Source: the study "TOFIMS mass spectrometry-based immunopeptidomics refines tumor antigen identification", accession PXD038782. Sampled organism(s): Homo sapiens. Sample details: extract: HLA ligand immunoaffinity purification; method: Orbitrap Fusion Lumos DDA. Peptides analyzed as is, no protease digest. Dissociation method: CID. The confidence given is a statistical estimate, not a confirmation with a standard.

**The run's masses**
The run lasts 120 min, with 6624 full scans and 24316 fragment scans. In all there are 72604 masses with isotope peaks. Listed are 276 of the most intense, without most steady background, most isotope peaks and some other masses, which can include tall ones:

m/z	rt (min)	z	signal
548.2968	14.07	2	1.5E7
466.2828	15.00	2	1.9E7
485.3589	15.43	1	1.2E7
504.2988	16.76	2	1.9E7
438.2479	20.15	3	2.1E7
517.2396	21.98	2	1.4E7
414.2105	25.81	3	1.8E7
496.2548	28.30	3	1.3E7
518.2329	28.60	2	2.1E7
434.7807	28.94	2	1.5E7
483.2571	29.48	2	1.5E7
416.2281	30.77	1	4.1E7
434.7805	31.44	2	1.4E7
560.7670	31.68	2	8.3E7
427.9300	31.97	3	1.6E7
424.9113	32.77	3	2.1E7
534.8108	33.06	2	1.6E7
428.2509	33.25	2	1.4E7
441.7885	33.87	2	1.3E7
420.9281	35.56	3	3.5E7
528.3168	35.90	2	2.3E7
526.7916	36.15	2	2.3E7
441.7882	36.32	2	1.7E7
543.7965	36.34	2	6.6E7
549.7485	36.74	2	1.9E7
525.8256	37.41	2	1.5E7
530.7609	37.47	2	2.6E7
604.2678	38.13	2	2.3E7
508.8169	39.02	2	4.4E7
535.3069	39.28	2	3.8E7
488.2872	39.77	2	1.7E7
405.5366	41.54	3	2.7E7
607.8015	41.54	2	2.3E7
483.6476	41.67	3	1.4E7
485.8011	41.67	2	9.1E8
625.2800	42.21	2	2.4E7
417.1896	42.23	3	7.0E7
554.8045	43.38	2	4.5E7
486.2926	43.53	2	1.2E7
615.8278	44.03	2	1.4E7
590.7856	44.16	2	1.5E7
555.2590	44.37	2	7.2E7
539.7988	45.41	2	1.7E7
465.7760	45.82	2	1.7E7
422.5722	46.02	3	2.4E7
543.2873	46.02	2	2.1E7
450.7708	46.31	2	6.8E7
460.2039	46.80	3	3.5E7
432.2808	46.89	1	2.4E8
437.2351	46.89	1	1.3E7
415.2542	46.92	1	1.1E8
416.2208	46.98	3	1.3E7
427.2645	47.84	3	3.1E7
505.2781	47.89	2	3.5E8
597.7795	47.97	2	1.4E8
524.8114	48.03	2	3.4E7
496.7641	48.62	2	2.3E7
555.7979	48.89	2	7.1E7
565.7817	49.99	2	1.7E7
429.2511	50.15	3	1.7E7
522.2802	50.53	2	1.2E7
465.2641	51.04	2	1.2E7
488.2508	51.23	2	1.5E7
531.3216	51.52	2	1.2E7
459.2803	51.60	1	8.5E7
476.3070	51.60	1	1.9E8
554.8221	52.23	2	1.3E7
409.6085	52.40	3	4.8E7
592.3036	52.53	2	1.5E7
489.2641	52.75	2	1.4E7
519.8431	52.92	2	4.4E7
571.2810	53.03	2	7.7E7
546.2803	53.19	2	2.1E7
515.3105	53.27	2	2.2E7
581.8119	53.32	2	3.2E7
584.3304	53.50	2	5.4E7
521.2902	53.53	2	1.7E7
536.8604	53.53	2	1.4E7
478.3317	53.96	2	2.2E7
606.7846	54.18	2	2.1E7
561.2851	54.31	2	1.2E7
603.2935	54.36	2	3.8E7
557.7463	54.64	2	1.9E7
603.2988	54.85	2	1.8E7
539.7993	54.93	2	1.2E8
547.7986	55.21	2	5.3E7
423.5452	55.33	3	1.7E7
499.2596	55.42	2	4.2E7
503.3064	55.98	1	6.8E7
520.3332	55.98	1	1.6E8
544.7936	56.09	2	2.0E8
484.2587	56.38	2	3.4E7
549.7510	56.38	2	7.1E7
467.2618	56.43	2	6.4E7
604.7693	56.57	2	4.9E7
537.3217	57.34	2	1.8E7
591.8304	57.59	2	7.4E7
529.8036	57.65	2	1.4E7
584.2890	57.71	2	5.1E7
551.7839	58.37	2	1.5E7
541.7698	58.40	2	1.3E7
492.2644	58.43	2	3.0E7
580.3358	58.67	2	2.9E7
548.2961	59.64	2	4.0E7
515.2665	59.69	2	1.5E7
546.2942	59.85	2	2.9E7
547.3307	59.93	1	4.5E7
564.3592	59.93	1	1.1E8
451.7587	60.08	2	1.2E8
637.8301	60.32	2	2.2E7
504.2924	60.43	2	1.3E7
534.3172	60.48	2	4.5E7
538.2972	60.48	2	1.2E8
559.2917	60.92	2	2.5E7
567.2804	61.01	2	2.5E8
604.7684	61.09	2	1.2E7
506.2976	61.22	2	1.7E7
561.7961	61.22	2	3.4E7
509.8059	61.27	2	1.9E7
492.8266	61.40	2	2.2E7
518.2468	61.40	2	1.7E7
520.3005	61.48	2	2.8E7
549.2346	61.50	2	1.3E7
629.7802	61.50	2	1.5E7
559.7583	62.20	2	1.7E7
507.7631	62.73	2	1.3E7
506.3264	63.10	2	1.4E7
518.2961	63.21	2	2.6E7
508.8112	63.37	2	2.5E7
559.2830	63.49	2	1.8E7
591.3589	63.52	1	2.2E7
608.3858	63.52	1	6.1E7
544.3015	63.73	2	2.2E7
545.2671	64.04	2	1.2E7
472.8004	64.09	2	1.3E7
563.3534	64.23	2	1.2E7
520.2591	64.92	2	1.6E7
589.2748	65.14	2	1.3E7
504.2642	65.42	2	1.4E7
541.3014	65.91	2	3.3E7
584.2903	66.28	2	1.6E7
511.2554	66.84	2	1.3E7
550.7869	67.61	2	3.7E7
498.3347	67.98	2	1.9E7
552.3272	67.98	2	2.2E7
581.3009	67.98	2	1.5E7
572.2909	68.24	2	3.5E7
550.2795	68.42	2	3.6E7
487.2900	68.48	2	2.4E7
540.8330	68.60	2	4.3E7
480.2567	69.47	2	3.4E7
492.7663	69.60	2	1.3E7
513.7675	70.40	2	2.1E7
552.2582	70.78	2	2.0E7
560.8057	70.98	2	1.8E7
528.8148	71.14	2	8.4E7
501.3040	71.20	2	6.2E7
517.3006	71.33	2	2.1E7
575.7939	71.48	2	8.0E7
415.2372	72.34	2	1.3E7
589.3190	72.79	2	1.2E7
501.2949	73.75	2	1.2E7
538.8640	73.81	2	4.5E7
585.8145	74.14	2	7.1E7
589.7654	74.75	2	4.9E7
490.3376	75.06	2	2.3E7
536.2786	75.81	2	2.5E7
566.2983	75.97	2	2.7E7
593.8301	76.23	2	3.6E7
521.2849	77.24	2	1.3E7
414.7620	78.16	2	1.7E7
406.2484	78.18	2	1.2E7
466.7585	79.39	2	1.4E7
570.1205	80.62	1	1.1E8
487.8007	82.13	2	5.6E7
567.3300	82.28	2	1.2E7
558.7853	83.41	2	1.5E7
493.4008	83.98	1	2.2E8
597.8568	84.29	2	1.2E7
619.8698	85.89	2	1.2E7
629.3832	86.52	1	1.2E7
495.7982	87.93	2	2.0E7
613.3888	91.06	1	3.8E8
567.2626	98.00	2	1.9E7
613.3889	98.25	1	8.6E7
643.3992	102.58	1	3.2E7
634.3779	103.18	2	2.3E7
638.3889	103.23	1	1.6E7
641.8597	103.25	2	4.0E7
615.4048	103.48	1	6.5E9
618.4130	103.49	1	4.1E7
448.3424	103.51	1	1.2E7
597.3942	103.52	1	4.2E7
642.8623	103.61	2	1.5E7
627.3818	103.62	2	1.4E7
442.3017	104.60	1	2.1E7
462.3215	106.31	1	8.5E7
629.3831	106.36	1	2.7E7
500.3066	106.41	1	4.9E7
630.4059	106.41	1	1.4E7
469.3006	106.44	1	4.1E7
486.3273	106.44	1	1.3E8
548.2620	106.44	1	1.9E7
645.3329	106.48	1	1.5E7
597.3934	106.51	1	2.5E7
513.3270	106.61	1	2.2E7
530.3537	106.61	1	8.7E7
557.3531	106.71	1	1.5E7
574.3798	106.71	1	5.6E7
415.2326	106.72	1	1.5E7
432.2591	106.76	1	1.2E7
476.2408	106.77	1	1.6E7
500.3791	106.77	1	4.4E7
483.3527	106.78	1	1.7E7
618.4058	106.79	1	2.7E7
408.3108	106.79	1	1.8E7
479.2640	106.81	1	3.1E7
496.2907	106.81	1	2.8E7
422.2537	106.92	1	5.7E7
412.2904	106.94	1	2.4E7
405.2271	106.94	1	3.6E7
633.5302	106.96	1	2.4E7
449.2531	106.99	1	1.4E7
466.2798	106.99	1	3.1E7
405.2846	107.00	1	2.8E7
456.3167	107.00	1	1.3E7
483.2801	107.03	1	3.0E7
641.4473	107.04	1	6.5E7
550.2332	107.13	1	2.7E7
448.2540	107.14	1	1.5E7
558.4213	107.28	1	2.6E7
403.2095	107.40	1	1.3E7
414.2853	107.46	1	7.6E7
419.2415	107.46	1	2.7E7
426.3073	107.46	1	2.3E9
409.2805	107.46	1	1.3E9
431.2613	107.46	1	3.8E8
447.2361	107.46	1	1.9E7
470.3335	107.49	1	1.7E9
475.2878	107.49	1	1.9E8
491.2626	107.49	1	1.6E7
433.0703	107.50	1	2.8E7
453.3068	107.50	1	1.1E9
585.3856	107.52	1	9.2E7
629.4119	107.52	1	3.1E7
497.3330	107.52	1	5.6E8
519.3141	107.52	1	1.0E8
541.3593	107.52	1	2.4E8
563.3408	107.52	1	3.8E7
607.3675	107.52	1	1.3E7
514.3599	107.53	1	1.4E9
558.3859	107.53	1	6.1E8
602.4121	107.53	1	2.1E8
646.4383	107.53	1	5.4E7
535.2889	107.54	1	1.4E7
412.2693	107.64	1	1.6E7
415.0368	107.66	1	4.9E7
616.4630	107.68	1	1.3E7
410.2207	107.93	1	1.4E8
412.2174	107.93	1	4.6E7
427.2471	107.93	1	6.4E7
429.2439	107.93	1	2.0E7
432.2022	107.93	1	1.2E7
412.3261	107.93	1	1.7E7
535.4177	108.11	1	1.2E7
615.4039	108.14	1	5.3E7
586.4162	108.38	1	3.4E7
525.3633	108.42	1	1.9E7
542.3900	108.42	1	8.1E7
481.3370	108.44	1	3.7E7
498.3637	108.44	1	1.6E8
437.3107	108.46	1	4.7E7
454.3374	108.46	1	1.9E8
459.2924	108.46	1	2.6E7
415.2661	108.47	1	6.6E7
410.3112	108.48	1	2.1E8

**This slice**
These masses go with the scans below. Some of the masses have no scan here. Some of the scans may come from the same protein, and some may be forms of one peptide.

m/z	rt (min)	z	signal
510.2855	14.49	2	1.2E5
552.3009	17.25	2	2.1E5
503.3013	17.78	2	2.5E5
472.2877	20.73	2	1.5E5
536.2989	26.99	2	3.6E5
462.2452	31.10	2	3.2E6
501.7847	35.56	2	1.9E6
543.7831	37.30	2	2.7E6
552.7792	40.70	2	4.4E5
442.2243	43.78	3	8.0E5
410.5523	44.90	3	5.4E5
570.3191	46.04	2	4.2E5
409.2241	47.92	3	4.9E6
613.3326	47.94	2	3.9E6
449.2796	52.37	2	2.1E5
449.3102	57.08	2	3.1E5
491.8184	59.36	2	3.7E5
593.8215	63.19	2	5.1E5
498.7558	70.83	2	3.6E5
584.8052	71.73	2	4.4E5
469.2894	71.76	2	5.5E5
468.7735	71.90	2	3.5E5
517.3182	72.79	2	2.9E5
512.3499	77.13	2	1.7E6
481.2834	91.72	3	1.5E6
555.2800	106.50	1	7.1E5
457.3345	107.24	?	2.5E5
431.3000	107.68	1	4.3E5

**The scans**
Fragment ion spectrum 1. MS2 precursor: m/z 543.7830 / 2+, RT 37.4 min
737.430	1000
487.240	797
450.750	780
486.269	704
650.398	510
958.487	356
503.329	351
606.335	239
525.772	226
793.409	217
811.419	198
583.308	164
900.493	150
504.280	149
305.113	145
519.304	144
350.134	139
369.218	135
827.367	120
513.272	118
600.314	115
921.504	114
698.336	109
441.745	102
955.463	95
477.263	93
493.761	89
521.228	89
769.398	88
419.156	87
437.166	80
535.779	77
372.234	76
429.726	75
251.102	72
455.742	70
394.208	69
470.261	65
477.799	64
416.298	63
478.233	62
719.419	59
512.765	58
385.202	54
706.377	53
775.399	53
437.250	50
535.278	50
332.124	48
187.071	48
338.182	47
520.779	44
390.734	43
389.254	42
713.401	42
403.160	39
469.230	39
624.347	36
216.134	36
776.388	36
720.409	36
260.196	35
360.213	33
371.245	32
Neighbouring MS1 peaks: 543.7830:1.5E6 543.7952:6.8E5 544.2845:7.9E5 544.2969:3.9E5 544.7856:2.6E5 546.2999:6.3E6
Peptide call: DAYSFSRKI 99%
Protein: Condensin complex subunit 1 (NCAPD2, Q15021)
Peaks accounted for: [(737.43, "y6+"), (450.75, "y7++"), (486.27, "y8++"), (650.40, "y5+"), (503.33, "y4+"), (900.49, "y7+"), (519.30, "internal FSRK"), (350.13, "b3+"), (369.22, "y6++"), (827.37, "b7+"), (441.75, "y7-H2O++"), (955.46, "b8+"), (477.26, "y8-H2O++"), (419.16, "b4-H2O+"), (437.17, "b4+"), (372.23, "internal SRK"), (251.10, "internal YS"), (416.30, "y3+"), (478.23, "b8++"), (719.42, "y6-H2O+"), (332.12, "b3-H2O+"), (187.07, "b2+"), (469.23, "b8-H2O++"), (720.41, "y6-NH3+"), (260.20, "y2+"), (360.21, "y6-H2O++")]
Likely also present: KFIDTTSKF (2+), giving b3+ 389.25, b4+ 504.28, y5+ 583.31, y6+ 698.34, b6+ 706.38, b7+ 793.41, y7+ 811.42, b8+ 921.50, y8+ 958.49

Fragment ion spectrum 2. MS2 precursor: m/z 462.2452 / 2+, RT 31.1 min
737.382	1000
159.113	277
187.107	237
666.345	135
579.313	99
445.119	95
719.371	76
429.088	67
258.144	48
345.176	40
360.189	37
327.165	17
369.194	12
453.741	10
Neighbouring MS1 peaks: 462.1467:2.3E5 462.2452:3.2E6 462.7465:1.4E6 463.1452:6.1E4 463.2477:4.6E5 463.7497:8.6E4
Peptide call: SVASPFTSK 90%
Protein: Polyamine-transporting ATPase 13A3 (ATP13A3, Q9H7F0) (or a close relative)
Peaks accounted for: [(737.38, "y7+"), (159.11, "a2+"), (187.11, "b2+"), (666.35, "y6+"), (579.31, "y5+"), (719.37, "y7-H2O+"), (258.14, "b3+"), (345.18, "b4+"), (360.19, "y7-H2O++"), (327.17, "b4-H2O+"), (369.19, "y7++")]

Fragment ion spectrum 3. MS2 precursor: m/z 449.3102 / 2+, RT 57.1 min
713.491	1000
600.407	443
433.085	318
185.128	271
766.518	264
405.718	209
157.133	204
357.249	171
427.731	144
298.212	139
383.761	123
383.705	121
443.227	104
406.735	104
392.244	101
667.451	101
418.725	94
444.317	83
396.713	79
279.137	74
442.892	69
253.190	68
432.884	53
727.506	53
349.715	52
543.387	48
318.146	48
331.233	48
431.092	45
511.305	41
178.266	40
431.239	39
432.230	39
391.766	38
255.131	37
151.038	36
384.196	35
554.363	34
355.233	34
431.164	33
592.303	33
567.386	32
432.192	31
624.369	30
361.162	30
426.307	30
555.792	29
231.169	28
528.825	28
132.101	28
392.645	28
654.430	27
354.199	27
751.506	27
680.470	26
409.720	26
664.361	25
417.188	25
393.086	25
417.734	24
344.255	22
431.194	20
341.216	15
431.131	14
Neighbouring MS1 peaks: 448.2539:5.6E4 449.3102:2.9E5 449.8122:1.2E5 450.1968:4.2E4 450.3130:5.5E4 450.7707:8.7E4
Peptide call: ALLGVIKAL 90%
Peaks accounted for: [(713.49, "y7+"), (600.41, "y6+"), (185.13, "b2+"), (766.52, "b8+"), (157.13, "a2+"), (357.25, "y7++"), (298.21, "b3+"), (383.76, "b8++"), (444.32, "y4+"), (543.39, "y5+"), (331.23, "y3+"), (355.23, "b4+"), (567.39, "b6+"), (426.31, "y4-H2O+"), (132.10, "y1+")]

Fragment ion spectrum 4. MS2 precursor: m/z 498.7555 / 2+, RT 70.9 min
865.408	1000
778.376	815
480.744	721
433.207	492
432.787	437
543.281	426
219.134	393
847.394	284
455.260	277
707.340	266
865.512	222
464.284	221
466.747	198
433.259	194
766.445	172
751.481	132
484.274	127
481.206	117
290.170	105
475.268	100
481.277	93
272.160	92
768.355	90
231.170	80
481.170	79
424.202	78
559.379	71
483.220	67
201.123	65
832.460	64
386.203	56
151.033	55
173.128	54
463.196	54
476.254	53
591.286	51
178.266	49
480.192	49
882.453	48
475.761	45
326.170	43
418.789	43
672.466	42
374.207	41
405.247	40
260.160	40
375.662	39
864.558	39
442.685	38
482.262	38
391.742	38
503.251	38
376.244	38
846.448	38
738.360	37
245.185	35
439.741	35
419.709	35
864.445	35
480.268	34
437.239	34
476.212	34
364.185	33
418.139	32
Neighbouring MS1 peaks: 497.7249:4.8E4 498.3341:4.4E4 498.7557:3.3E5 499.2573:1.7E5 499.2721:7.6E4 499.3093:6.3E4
Peptide call: IPYEGFASL 99%
Protein: E3 ubiquitin-protein ligase HECW2 (HECW2, Q9P2P5)
Peaks accounted for: [(865.41, "b8+"), (778.38, "b7+"), (219.13, "y2+"), (847.39, "b8-H2O+"), (707.34, "b6+"), (290.17, "y3+"), (272.16, "y3-H2O+"), (768.36, "y7-H2O+"), (201.12, "y2-H2O+"), (476.25, "y5-H2O+"), (374.21, "b3+"), (503.25, "b4+"), (437.24, "y4+")]

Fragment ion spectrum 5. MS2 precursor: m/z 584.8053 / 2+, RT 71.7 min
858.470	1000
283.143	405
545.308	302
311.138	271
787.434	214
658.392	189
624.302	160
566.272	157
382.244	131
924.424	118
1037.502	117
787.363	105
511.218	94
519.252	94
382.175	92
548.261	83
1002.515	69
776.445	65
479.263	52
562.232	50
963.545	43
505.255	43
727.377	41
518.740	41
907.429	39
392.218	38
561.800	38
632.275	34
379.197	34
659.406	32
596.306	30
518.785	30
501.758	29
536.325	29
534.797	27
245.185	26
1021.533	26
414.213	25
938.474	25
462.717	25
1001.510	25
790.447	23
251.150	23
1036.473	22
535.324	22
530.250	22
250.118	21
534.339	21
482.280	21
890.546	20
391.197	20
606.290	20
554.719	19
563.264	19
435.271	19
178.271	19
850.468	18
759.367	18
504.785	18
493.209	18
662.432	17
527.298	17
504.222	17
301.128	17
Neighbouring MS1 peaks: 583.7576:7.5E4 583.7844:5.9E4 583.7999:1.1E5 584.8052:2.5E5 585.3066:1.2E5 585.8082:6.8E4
Peptide call: FYAELYHII 99%
Protein: Proteasome activator complex subunit 2 (PSME2, Q9UL46)
Peaks accounted for: [(858.47, "y7+"), (283.14, "a2+"), (545.31, "y4+"), (311.14, "b2+"), (787.43, "y6+"), (658.39, "y5+"), (624.30, "b5+"), (382.24, "y3+"), (924.42, "b7+"), (1037.50, "b8+"), (787.36, "b6+"), (511.22, "b4+"), (519.25, "b8++"), (382.18, "b3+"), (596.31, "a5+"), (245.19, "y2+"), (1021.53, "y8+"), (414.21, "internal LYH"), (462.72, "b7++"), (251.15, "internal HI"), (606.29, "b5-H2O+"), (759.37, "a6+"), (493.21, "b4-H2O+"), (527.30, "y4-H2O+"), (301.13, "internal YH")]

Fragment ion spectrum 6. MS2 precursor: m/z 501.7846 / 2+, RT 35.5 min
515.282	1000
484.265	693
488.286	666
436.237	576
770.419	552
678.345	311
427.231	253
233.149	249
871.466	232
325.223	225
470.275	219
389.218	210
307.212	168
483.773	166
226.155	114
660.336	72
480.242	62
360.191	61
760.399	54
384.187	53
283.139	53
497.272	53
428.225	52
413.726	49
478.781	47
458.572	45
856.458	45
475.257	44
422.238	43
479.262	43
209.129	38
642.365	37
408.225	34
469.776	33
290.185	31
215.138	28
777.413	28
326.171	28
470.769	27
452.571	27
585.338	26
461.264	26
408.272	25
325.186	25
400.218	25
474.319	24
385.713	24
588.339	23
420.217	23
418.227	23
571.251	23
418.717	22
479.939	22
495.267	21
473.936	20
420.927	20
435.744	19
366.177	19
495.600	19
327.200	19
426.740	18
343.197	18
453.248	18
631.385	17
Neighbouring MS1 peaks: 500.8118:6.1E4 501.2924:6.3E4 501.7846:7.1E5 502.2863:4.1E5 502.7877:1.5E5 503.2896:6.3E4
Peptide call: KPVYPGQTL 99%
Protein: Peroxisomal multifunctional enzyme type 2 (HSD17B4, P51659)
Peaks accounted for: [(515.28, "y5+"), (488.29, "b4+"), (436.24, "b8++"), (770.42, "b7+"), (678.35, "y6+"), (427.23, "b8-H2O++"), (233.15, "y2+"), (871.47, "b8+"), (325.22, "b3+"), (470.28, "b4-H2O+"), (307.21, "b3-H2O+"), (226.16, "b2+"), (660.34, "y6-H2O+"), (360.19, "internal PVY"), (384.19, "internal PGQT"), (283.14, "internal PGQ"), (497.27, "y5-H2O+"), (856.46, "y8-H2O+"), (209.13, "b2-NH3+"), (642.37, "b6+"), (215.14, "y2-H2O+"), (777.41, "y7+"), (585.34, "b5+"), (400.22, "y4-H2O+"), (385.71, "b7++"), (418.23, "y4+"), (343.20, "y3-H2O+")]

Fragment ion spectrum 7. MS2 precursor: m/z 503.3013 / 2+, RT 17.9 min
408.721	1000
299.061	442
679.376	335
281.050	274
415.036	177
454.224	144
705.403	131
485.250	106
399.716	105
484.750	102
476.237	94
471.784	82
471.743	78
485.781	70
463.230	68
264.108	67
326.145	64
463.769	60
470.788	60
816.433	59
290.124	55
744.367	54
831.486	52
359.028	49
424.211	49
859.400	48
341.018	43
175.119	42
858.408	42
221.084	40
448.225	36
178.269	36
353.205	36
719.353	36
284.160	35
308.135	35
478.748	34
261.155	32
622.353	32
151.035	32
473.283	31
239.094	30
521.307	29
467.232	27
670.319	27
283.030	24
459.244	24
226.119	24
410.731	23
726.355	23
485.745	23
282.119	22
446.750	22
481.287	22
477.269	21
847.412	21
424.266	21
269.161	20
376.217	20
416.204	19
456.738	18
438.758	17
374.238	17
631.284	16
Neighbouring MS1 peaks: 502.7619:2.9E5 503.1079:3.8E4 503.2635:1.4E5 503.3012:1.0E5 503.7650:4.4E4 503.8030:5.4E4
Peptide call: none found
A peptide near this m/z would explain some peaks: STHGTFLNK (2+), giving y2+ 261.16, b3+ 326.15, y3+ 374.24, y4+ 521.31, y5+ 622.35, b6+ 631.28, y6+ 679.38, b7+ 744.37, y7+ 816.43, b8+ 858.41

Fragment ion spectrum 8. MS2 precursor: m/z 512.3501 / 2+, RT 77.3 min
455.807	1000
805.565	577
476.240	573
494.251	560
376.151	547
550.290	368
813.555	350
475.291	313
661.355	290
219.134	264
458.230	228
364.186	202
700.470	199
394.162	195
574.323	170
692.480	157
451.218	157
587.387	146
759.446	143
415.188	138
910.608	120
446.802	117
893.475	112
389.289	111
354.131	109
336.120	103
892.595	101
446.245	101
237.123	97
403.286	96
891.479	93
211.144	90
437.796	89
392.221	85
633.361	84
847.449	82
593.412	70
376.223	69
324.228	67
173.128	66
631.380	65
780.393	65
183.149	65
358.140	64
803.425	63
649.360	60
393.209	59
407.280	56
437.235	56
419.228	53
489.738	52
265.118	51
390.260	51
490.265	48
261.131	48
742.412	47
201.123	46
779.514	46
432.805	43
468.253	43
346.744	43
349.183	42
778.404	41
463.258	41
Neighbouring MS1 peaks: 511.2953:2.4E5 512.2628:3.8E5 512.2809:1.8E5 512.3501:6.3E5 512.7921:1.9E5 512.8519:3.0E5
Peptide call: LPLLRVLSI 99%
Protein: Leucine-rich repeat-containing protein 41 (LRRC41, Q15345)
Peaks accounted for: [(455.81, "y8++"), (805.57, "b7+"), (813.56, "y7+"), (219.13, "y2+"), (700.47, "y6+"), (692.48, "b6+"), (587.39, "y5+"), (910.61, "y8+"), (446.80, "b8++"), (892.60, "b8+"), (403.29, "b7++"), (211.14, "b2+"), (437.80, "b8-H2O++"), (593.41, "b5+"), (324.23, "b3+"), (183.15, "a2+"), (407.28, "y7++"), (201.12, "y2-H2O+"), (346.74, "b6++")]
Likely also present: SYLPISPTF (2+), giving b3+ 364.19, y4+ 451.22, b5+ 574.32, b6+ 661.36

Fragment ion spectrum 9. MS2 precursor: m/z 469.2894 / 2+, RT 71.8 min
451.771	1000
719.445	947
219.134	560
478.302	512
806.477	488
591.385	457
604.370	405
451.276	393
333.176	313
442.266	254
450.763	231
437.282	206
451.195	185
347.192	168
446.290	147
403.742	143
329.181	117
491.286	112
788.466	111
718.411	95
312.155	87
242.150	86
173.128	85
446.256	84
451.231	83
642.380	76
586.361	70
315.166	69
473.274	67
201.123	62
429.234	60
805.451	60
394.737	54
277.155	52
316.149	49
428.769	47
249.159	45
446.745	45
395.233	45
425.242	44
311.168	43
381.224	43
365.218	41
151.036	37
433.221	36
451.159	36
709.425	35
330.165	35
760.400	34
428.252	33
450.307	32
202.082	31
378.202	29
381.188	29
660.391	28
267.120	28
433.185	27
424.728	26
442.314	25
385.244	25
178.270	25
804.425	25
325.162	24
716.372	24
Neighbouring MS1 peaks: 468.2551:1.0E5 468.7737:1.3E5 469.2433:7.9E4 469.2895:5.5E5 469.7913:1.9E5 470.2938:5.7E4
Peptide call: LPGPILQSI 98%
Protein: Leucine-rich repeat-containing protein 41 (LRRC41, Q15345)
Peaks accounted for: [(719.45, "b7+"), (219.13, "y2+"), (478.30, "b5+"), (806.48, "b8+"), (591.39, "b6+"), (442.27, "y4-H2O+"), (347.19, "y3+"), (329.18, "y3-H2O+"), (788.47, "b8-H2O+"), (242.15, "internal LQ"), (201.12, "y2-H2O+"), (365.22, "b4+"), (709.43, "y7-H2O+"), (330.17, "y3-NH3+"), (450.31, "a5+")]
Likely also present: IYTIINSI (2+), giving b2+ 277.16, y3+ 333.18, b3+ 378.20, b4+ 491.29, b5+ 604.37, y6+ 660.39, b6+ 718.41

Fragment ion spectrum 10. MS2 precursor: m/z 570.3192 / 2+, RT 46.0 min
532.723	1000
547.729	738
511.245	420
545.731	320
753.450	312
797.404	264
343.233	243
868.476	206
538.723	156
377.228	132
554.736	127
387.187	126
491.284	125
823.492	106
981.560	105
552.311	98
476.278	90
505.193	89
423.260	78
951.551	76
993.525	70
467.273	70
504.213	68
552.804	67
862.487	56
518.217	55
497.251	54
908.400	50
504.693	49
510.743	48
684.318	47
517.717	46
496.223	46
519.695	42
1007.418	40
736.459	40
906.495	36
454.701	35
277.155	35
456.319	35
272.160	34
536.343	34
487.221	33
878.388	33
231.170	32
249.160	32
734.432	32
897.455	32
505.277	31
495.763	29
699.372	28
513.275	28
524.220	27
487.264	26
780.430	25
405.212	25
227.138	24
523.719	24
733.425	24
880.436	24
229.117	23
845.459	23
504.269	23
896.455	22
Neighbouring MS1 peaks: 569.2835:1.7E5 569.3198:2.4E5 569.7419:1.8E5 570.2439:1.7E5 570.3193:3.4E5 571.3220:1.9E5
Peptide call: SAIDPEAIPVK 99%
Protein: Polyamine-transporting ATPase 13A3 (ATP13A3, Q9H7F0)
Peaks accounted for: [(753.45, "y7+"), (797.40, "b8+"), (343.23, "y3+"), (868.48, "y8+"), (377.23, "y7++"), (387.19, "b4+"), (491.28, "y9++"), (981.56, "y9+"), (993.53, "b10+"), (684.32, "b7+"), (456.32, "y4+"), (272.16, "b3+")]

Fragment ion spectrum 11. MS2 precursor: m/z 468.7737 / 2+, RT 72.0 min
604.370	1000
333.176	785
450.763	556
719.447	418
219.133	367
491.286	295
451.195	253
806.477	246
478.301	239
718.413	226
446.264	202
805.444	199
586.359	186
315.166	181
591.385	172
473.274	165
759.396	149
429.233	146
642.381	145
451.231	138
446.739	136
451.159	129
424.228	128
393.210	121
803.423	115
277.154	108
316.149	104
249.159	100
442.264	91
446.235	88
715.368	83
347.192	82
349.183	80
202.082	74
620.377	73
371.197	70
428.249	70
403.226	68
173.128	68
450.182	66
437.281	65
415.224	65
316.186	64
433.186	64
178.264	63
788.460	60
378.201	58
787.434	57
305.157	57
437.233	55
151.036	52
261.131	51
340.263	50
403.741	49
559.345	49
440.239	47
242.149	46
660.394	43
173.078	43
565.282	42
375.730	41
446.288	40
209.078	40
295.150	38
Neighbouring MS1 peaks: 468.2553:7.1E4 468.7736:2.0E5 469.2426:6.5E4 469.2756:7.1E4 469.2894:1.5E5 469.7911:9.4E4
Peptide call: IYTIINSI 99%
Protein: Polyamine-transporting ATPase 13A3 (ATP13A3, Q9H7F0)
Peaks accounted for: [(604.37, "b5+"), (333.18, "y3+"), (219.13, "y2+"), (491.29, "b4+"), (718.41, "b6+"), (446.26, "y4+"), (805.44, "b7+"), (586.36, "b5-H2O+"), (315.17, "y3-H2O+"), (473.27, "b4-H2O+"), (429.23, "y4-NH3+"), (642.38, "y6-H2O+"), (277.15, "b2+"), (316.15, "y3-NH3+"), (249.16, "a2+"), (442.26, "internal TIIN"), (202.08, "internal NS"), (428.25, "y4-H2O+"), (378.20, "b3+"), (787.43, "b7-H2O+"), (559.35, "y5+"), (660.39, "y6+")]
Likely also present: LPGPILQSI (2+), giving y3+ 347.19, b5+ 478.30, b6+ 591.39, b7+ 719.45, b8+ 806.48

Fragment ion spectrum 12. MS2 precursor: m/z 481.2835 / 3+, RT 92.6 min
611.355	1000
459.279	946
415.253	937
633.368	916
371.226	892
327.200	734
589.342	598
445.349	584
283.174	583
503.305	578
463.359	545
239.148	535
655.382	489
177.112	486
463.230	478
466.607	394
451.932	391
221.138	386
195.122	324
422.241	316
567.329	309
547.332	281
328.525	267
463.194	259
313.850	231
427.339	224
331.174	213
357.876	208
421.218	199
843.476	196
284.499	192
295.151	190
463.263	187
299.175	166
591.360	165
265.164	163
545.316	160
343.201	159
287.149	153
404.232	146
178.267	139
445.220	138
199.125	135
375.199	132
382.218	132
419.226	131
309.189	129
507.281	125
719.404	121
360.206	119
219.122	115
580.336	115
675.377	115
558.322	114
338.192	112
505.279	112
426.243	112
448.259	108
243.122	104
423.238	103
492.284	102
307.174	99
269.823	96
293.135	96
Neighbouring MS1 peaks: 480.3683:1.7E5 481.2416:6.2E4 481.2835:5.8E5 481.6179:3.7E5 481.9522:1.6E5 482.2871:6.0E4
Peptide call: no reliable match

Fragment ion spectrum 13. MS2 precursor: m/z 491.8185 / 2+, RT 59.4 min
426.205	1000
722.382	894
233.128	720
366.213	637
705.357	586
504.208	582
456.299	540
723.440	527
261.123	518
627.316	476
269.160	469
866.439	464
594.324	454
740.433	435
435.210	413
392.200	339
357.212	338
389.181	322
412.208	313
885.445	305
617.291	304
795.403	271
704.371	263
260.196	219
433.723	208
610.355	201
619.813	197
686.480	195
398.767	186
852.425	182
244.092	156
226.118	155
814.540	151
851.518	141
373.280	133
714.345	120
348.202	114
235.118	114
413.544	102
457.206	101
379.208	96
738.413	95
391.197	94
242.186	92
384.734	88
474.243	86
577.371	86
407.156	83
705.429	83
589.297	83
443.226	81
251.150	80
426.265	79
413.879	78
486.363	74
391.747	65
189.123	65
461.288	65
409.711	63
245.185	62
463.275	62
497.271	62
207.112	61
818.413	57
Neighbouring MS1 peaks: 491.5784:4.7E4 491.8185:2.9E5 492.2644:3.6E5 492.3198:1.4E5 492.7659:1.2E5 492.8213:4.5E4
Peptide call: APQSLILKL 80% or APKAELLIK 15%
Protein: Integrin beta-6 (ITGB6, P18564), if the peptide is right
Peaks accounted for (top candidate): [(456.30, "y8++"), (723.44, "b7+"), (269.16, "a3+"), (260.20, "y2+"), (610.36, "b6+"), (686.48, "y6+"), (398.77, "y7-H2O++"), (814.54, "y7+"), (373.28, "y3+"), (242.19, "y2-H2O+"), (705.43, "b7-H2O+"), (486.36, "y4+"), (497.27, "b5+")]
Likely also present: DQYKFLAV (2+), giving y2+ 189.12, b2+ 244.09, b3+ 407.16, y5+ 577.37, y6+ 740.43, b6+ 795.40, b7+ 866.44

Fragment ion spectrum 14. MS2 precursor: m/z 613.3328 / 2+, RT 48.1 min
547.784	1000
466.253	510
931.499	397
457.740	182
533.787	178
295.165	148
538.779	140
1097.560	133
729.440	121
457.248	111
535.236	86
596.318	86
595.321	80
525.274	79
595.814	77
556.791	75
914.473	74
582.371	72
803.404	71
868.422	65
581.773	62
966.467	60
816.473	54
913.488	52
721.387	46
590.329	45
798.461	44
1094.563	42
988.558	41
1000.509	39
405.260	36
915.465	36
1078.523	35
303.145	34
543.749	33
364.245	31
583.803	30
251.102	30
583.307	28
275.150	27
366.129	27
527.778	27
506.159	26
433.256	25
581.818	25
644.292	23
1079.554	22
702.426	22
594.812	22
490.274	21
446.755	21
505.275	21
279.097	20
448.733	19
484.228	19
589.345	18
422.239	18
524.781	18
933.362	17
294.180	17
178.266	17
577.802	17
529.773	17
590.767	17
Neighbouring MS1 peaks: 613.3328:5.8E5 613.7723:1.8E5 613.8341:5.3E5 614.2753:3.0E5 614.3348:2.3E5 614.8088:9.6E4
Peptide call: KPRTVFSDYL 99%
Protein: Cell cycle progression protein 1 (CCPG1, Q9ULG6)
Peaks accounted for: [(547.78, "b9++"), (466.25, "b8++"), (931.50, "b8+"), (457.74, "b8-NH3++"), (295.17, "y2+"), (538.78, "b9-H2O++"), (1097.56, "y9+"), (729.44, "b6+"), (457.25, "b8-H2O++"), (914.47, "b8-NH3+"), (582.37, "b5+"), (816.47, "b7+"), (913.49, "b8-H2O+"), (798.46, "b7-H2O+"), (1094.56, "b9+"), (1000.51, "y8+"), (364.25, "b3-H2O+"), (251.10, "internal DY-CO"), (366.13, "internal SDY"), (644.29, "y5+"), (1079.55, "y9-H2O+"), (279.10, "internal DY")]

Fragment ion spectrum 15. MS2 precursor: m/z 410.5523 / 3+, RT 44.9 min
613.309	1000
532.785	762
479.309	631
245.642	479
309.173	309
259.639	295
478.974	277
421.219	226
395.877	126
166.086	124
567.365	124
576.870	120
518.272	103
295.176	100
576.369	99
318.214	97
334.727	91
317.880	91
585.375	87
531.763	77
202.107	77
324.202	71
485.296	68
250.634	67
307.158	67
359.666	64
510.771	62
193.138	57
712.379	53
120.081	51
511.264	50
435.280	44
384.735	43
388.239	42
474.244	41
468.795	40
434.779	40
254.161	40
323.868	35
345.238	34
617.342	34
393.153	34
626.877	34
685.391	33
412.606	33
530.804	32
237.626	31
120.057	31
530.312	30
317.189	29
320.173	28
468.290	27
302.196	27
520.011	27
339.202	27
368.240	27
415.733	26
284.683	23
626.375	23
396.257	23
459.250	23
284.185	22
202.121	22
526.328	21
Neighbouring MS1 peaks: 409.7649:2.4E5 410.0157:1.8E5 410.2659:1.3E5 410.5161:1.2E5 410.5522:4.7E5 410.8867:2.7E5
Peptide call: RYTPVGRSFF 99%
Protein: Protein argonaute-4 (AGO4, Q9HCK5) (or a close relative)
Peaks accounted for: [(613.31, "y5+"), (532.79, "b9++"), (309.17, "b5++"), (259.64, "b4++"), (421.22, "b3+"), (166.09, "y1+"), (518.27, "b4+"), (202.11, "b3-H2O++"), (250.63, "b4-H2O++"), (307.16, "y5++"), (712.38, "y6+"), (120.08, "immonium F"), (617.34, "b5+"), (320.17, "b2+"), (415.73, "b7++"), (459.25, "b8++")]

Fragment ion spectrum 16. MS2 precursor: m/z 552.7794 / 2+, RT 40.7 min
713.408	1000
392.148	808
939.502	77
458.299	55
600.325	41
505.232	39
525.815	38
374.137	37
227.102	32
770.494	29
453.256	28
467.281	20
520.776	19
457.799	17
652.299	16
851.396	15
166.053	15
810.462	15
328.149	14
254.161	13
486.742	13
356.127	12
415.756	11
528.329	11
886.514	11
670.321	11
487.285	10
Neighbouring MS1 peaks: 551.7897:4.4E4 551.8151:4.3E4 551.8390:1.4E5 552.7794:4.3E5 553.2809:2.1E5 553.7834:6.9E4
Peptide call: RPAQFLPEM[Oxidation] 99%
Protein: Leucine-rich repeat-containing protein 41 (LRRC41, Q15345)
Peaks accounted for: [(713.41, "b6+"), (392.15, "y3+"), (939.50, "b8+"), (600.33, "b5+"), (505.23, "y4+"), (374.14, "y3-H2O+"), (227.10, "internal PE"), (453.26, "b4+"), (520.78, "precursor-CH4SO++"), (652.30, "y5+"), (851.40, "y7+"), (166.05, "y1+"), (810.46, "b7+"), (328.15, "y3-CH4SO+"), (254.16, "b2+")]

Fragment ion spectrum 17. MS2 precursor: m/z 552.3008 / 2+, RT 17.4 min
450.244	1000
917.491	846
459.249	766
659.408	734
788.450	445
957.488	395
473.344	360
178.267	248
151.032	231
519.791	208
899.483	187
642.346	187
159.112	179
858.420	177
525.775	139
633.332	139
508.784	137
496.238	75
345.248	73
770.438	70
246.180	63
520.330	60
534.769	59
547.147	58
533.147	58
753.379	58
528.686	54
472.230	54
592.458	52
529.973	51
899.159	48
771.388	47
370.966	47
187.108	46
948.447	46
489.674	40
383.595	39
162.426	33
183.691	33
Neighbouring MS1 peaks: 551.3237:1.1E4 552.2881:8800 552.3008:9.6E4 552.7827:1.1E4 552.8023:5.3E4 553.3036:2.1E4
Peptide call: SVEEGEKVVK 99%
Protein: Peroxisomal multifunctional enzyme type 2 (HSD17B4, P51659)
Peaks accounted for: [(450.24, "y8-H2O++"), (917.49, "y8+"), (459.25, "y8++"), (659.41, "y6+"), (788.45, "y7+"), (957.49, "b9+"), (473.34, "y4+"), (899.48, "y8-H2O+"), (159.11, "a2+"), (858.42, "b8+"), (508.78, "y9++"), (345.25, "y3+"), (770.44, "y7-H2O+"), (246.18, "y2+"), (187.11, "b2+")]

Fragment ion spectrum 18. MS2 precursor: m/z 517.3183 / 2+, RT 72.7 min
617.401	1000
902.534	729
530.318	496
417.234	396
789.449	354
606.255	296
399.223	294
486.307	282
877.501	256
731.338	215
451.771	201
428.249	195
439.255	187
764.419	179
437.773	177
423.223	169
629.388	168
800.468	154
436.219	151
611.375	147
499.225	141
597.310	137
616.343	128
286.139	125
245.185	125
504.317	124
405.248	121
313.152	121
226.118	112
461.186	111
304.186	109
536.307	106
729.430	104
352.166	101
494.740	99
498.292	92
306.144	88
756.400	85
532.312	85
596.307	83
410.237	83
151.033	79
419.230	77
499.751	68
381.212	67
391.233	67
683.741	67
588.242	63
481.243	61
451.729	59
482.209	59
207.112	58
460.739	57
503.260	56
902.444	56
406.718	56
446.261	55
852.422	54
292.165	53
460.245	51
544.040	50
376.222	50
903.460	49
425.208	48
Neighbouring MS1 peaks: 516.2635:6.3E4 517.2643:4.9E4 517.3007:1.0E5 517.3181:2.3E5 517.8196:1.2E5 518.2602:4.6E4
Peptide call: KYLVIGDLL 99%
Protein: Putative synaptogyrin-2 like protein (A8MWL6) (or a close relative)
Peaks accounted for: [(617.40, "b5+"), (902.53, "b8+"), (530.32, "y5+"), (417.23, "y4+"), (789.45, "b7+"), (399.22, "y4-H2O+"), (486.31, "b4-H2O+"), (451.77, "b8++"), (629.39, "y6+"), (611.38, "y6-H2O+"), (286.14, "internal IGD"), (245.19, "y2+"), (504.32, "b4+"), (405.25, "b3+"), (292.17, "b2+"), (376.22, "internal YLV")]

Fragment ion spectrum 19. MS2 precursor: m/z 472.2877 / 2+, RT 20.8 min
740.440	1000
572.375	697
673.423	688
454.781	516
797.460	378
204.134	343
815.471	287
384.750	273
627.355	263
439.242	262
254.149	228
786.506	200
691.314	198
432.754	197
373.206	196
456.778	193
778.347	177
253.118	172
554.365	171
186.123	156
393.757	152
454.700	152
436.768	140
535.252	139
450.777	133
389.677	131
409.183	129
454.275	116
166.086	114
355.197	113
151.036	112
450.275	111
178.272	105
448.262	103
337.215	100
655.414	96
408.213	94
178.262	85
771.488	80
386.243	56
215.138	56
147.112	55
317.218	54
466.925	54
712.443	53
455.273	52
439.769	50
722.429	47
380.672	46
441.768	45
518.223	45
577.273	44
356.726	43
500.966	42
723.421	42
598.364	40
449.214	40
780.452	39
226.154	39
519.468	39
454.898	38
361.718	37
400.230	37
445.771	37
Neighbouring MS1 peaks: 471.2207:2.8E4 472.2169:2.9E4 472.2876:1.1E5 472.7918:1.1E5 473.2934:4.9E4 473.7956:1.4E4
Peptide call: ATARNLLGK 99%
Protein: Transmembrane and coiled-coil domains protein 1 (TMCC1, O94876)
Peaks accounted for: [(740.44, "b7+"), (797.46, "b8+"), (204.13, "y2+"), (627.36, "b6+"), (186.12, "y2-H2O+"), (436.77, "y8++"), (771.49, "y7+"), (386.24, "y7++"), (147.11, "y1+"), (317.22, "y3+"), (712.44, "a7+"), (455.27, "internal ARNL"), (722.43, "b7-H2O+"), (361.72, "b7-H2O++"), (400.23, "b4+")]
Likely also present: GTITPKISK (2+), giving b4+ 373.21, y5+ 572.38, y6+ 673.42, y7+ 786.51

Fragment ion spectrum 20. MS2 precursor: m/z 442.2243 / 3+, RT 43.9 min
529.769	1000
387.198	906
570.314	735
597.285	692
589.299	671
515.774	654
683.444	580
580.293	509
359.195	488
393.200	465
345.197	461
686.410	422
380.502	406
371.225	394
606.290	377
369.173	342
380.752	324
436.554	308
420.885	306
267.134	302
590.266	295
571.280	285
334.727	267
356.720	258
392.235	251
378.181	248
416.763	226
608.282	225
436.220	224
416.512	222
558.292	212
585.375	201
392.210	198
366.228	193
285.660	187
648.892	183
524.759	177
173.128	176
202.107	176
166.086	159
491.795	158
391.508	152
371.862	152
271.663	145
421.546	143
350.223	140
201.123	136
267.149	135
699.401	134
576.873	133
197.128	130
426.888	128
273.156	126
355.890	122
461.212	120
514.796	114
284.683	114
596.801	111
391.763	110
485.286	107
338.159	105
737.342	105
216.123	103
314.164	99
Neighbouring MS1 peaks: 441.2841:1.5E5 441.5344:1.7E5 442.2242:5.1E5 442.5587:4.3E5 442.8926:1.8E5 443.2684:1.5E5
Peptide call: IYRHFFGHTF 99%
Protein: Cell cycle progression protein 1 (CCPG1, Q9ULG6)
Peaks accounted for: [(529.77, "b8++"), (570.31, "b4+"), (597.29, "y9-H2O++"), (580.29, "b9++"), (359.20, "b5++"), (606.29, "y9++"), (369.17, "y6-H2O++"), (436.55, "precursor-H2O+++ isotope"), (267.13, "y2+"), (590.27, "y5-H2O+"), (378.18, "y6++"), (608.28, "y5+"), (436.22, "precursor-H2O+++"), (285.66, "b4++"), (524.76, "y8++"), (166.09, "y1+"), (461.21, "y4+"), (737.34, "y6-H2O+")]

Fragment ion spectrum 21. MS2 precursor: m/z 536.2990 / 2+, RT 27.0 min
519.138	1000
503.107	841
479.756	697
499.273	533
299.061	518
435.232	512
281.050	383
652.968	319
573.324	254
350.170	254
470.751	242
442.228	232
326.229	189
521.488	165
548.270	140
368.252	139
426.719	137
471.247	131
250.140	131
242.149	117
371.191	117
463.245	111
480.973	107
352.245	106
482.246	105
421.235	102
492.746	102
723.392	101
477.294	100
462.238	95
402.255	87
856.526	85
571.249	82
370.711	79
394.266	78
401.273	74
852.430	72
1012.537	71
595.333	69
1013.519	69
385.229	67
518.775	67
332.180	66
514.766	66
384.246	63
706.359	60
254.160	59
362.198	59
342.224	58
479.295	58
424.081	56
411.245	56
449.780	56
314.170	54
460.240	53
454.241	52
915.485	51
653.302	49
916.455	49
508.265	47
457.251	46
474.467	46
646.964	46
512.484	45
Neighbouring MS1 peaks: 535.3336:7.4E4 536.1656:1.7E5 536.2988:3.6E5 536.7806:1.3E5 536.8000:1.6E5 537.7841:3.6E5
Peptide call: RARDIQEAL 99%
Protein: Transmembrane and coiled-coil domains protein 1 (TMCC1, O94876)
Peaks accounted for: [(499.27, "b4+"), (435.23, "b7++"), (573.32, "y5+"), (470.75, "b8++"), (442.23, "y4-H2O+"), (426.72, "b7-NH3++"), (250.14, "b4++"), (371.19, "internal IQE"), (482.25, "b4-NH3+"), (723.39, "b6-NH3+"), (462.24, "b8-NH3++"), (370.71, "b6++"), (852.43, "b7-NH3+"), (595.33, "b5-NH3+"), (332.18, "y3+"), (384.25, "b3+"), (362.20, "b6-NH3++"), (314.17, "y3-H2O+"), (460.24, "y4+"), (915.49, "y8+")]

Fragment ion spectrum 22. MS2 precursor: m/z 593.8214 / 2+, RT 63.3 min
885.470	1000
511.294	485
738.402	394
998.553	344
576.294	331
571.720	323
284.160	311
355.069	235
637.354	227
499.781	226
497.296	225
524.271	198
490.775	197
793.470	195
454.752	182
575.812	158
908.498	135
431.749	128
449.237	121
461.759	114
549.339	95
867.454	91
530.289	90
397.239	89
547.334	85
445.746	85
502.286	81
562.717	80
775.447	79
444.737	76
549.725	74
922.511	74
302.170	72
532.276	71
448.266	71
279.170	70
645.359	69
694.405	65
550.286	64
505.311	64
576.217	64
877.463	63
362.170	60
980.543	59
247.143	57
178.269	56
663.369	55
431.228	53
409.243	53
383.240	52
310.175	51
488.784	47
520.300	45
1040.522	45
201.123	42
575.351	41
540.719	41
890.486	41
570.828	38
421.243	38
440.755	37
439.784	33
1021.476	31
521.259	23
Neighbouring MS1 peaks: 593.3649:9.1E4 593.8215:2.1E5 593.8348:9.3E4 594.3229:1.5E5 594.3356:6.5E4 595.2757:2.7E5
Peptide call: STIFTLDVYK 99%
Protein: Sodium/myo-inositol cotransporter (SLC5A3, P53794)
Peaks accounted for: [(885.47, "y7+"), (738.40, "y6+"), (998.55, "y8+"), (284.16, "b3-H2O+"), (637.35, "y5+"), (499.78, "y8++"), (524.27, "y4+"), (490.78, "y8-H2O++"), (449.24, "b4+"), (867.45, "y7-H2O+"), (302.17, "b3+"), (532.28, "b5-H2O+"), (645.36, "b6-H2O+"), (550.29, "b5+"), (877.46, "b8+"), (980.54, "y8-H2O+"), (663.37, "b6+"), (431.23, "b4-H2O+"), (409.24, "y3+"), (310.18, "y2+"), (1040.52, "b9+"), (421.24, "a4+")]
Likely also present: RYKVFVDLF (2+), giving y2+ 279.17, b3+ 448.27, b4+ 547.33, b5+ 694.41, b6+ 793.47, b7+ 908.50

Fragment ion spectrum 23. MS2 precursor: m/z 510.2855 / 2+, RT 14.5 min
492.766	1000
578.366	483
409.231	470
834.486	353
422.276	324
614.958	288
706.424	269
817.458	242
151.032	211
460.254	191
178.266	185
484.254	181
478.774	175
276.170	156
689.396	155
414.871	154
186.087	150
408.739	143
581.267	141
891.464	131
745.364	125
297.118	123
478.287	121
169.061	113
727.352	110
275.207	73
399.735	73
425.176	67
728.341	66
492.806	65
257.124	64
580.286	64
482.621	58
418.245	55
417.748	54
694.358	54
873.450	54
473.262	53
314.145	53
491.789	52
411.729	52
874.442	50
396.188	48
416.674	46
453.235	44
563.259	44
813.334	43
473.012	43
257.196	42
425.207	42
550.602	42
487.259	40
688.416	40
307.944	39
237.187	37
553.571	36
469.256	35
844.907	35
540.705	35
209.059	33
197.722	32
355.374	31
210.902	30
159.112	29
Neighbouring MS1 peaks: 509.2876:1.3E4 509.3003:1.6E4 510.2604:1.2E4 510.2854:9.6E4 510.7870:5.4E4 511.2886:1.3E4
Peptide call: GQQQGVFKK 99%
Protein: Protein TANC2 (TANC2, Q9HCD6)
Peaks accounted for: [(578.37, "y5+"), (409.23, "y7-NH3++"), (834.49, "y7+"), (422.28, "y3+"), (706.42, "y6+"), (817.46, "y7-NH3+"), (276.17, "internal FK"), (689.40, "y6-NH3+"), (186.09, "b2+"), (581.27, "b6-NH3+"), (745.36, "b7+"), (297.12, "b3-NH3+"), (169.06, "b2-NH3+"), (727.35, "b7-H2O+"), (275.21, "y2+"), (425.18, "b4-NH3+"), (728.34, "b7-NH3+"), (257.12, "internal QQ"), (580.29, "b6-H2O+"), (418.25, "y7++ isotope"), (417.75, "y7++"), (873.45, "b8+"), (473.26, "y8-NH3++"), (314.15, "b3+"), (257.20, "y2-H2O+")]

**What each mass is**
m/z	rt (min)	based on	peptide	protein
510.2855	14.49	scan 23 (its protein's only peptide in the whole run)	GQQQGVFKK	TANC2 (rests on one peptide)
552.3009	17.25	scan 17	SVEEGEKVVK	HSD17B4
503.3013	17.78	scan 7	unknown	-
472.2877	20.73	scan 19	ATARNLLGK	TMCC1
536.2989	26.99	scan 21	RARDIQEAL	TMCC1
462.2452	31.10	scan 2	SVASPFTSK	ATP13A3 (or a close relative)
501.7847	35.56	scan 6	KPVYPGQTL	HSD17B4
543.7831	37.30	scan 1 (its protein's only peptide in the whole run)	DAYSFSRKI	NCAPD2 (rests on one peptide)
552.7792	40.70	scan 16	RPAQFLPEM[Oxidation]	LRRC41
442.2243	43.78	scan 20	IYRHFFGHTF	CCPG1
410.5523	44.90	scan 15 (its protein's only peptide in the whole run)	RYTPVGRSFF	AGO4 (or a close relative) (rests on one peptide)
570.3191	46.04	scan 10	SAIDPEAIPVK	ATP13A3
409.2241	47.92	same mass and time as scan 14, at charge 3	KPRTVFSDYL	CCPG1
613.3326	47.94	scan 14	KPRTVFSDYL	CCPG1
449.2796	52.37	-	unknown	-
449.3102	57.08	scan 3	ALLGVIKAL	-
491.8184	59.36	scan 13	APQSLILKL (uncertain)	ITGB6, if the peptide is right
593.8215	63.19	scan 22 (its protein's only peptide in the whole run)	STIFTLDVYK	SLC5A3 (rests on one peptide)
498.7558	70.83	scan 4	IPYEGFASL	HECW2
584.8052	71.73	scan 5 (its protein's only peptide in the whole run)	FYAELYHII	PSME2 (rests on one peptide)
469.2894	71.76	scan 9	LPGPILQSI	LRRC41
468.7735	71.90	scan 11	IYTIINSI	ATP13A3
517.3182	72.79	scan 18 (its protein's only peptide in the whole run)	KYLVIGDLL	Putative synaptogyrin-2 like protein (A8MWL6) (or a close relative) (rests on one peptide)
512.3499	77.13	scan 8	LPLLRVLSI	LRRC41
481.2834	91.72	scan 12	unknown	-
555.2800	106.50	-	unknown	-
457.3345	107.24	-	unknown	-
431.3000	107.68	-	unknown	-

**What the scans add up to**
- Scans 2, 10 and 11: 3 peptides of Polyamine-transporting ATPase 13A3 (ATP13A3, Q9H7F0). These scans cover residues 426-433, 802-812 and 906-914 of its 1226 residues. 1 of the peptides could also come from a close relative.
- Scans 6 and 17: 2 peptides of Peroxisomal multifunctional enzyme type 2 (HSD17B4, P51659). These scans cover residues 75-84 and 565-573 of its 736 residues.
- Scans 8, 9 and 16: 3 peptides of Leucine-rich repeat-containing protein 41 (LRRC41, Q15345). These scans cover residues 68-76, 547-555 and 686-694 of its 812 residues.
- Scans 14 and 20: 2 peptides of Cell cycle progression protein 1 (CCPG1, Q9ULG6). These scans cover residues 561-570 and 729-738 of its 757 residues.
- Scans 19 and 21: 2 peptides of Transmembrane and coiled-coil domains protein 1 (TMCC1, O94876). These scans cover residues 544-552 and 580-588 of its 653 residues.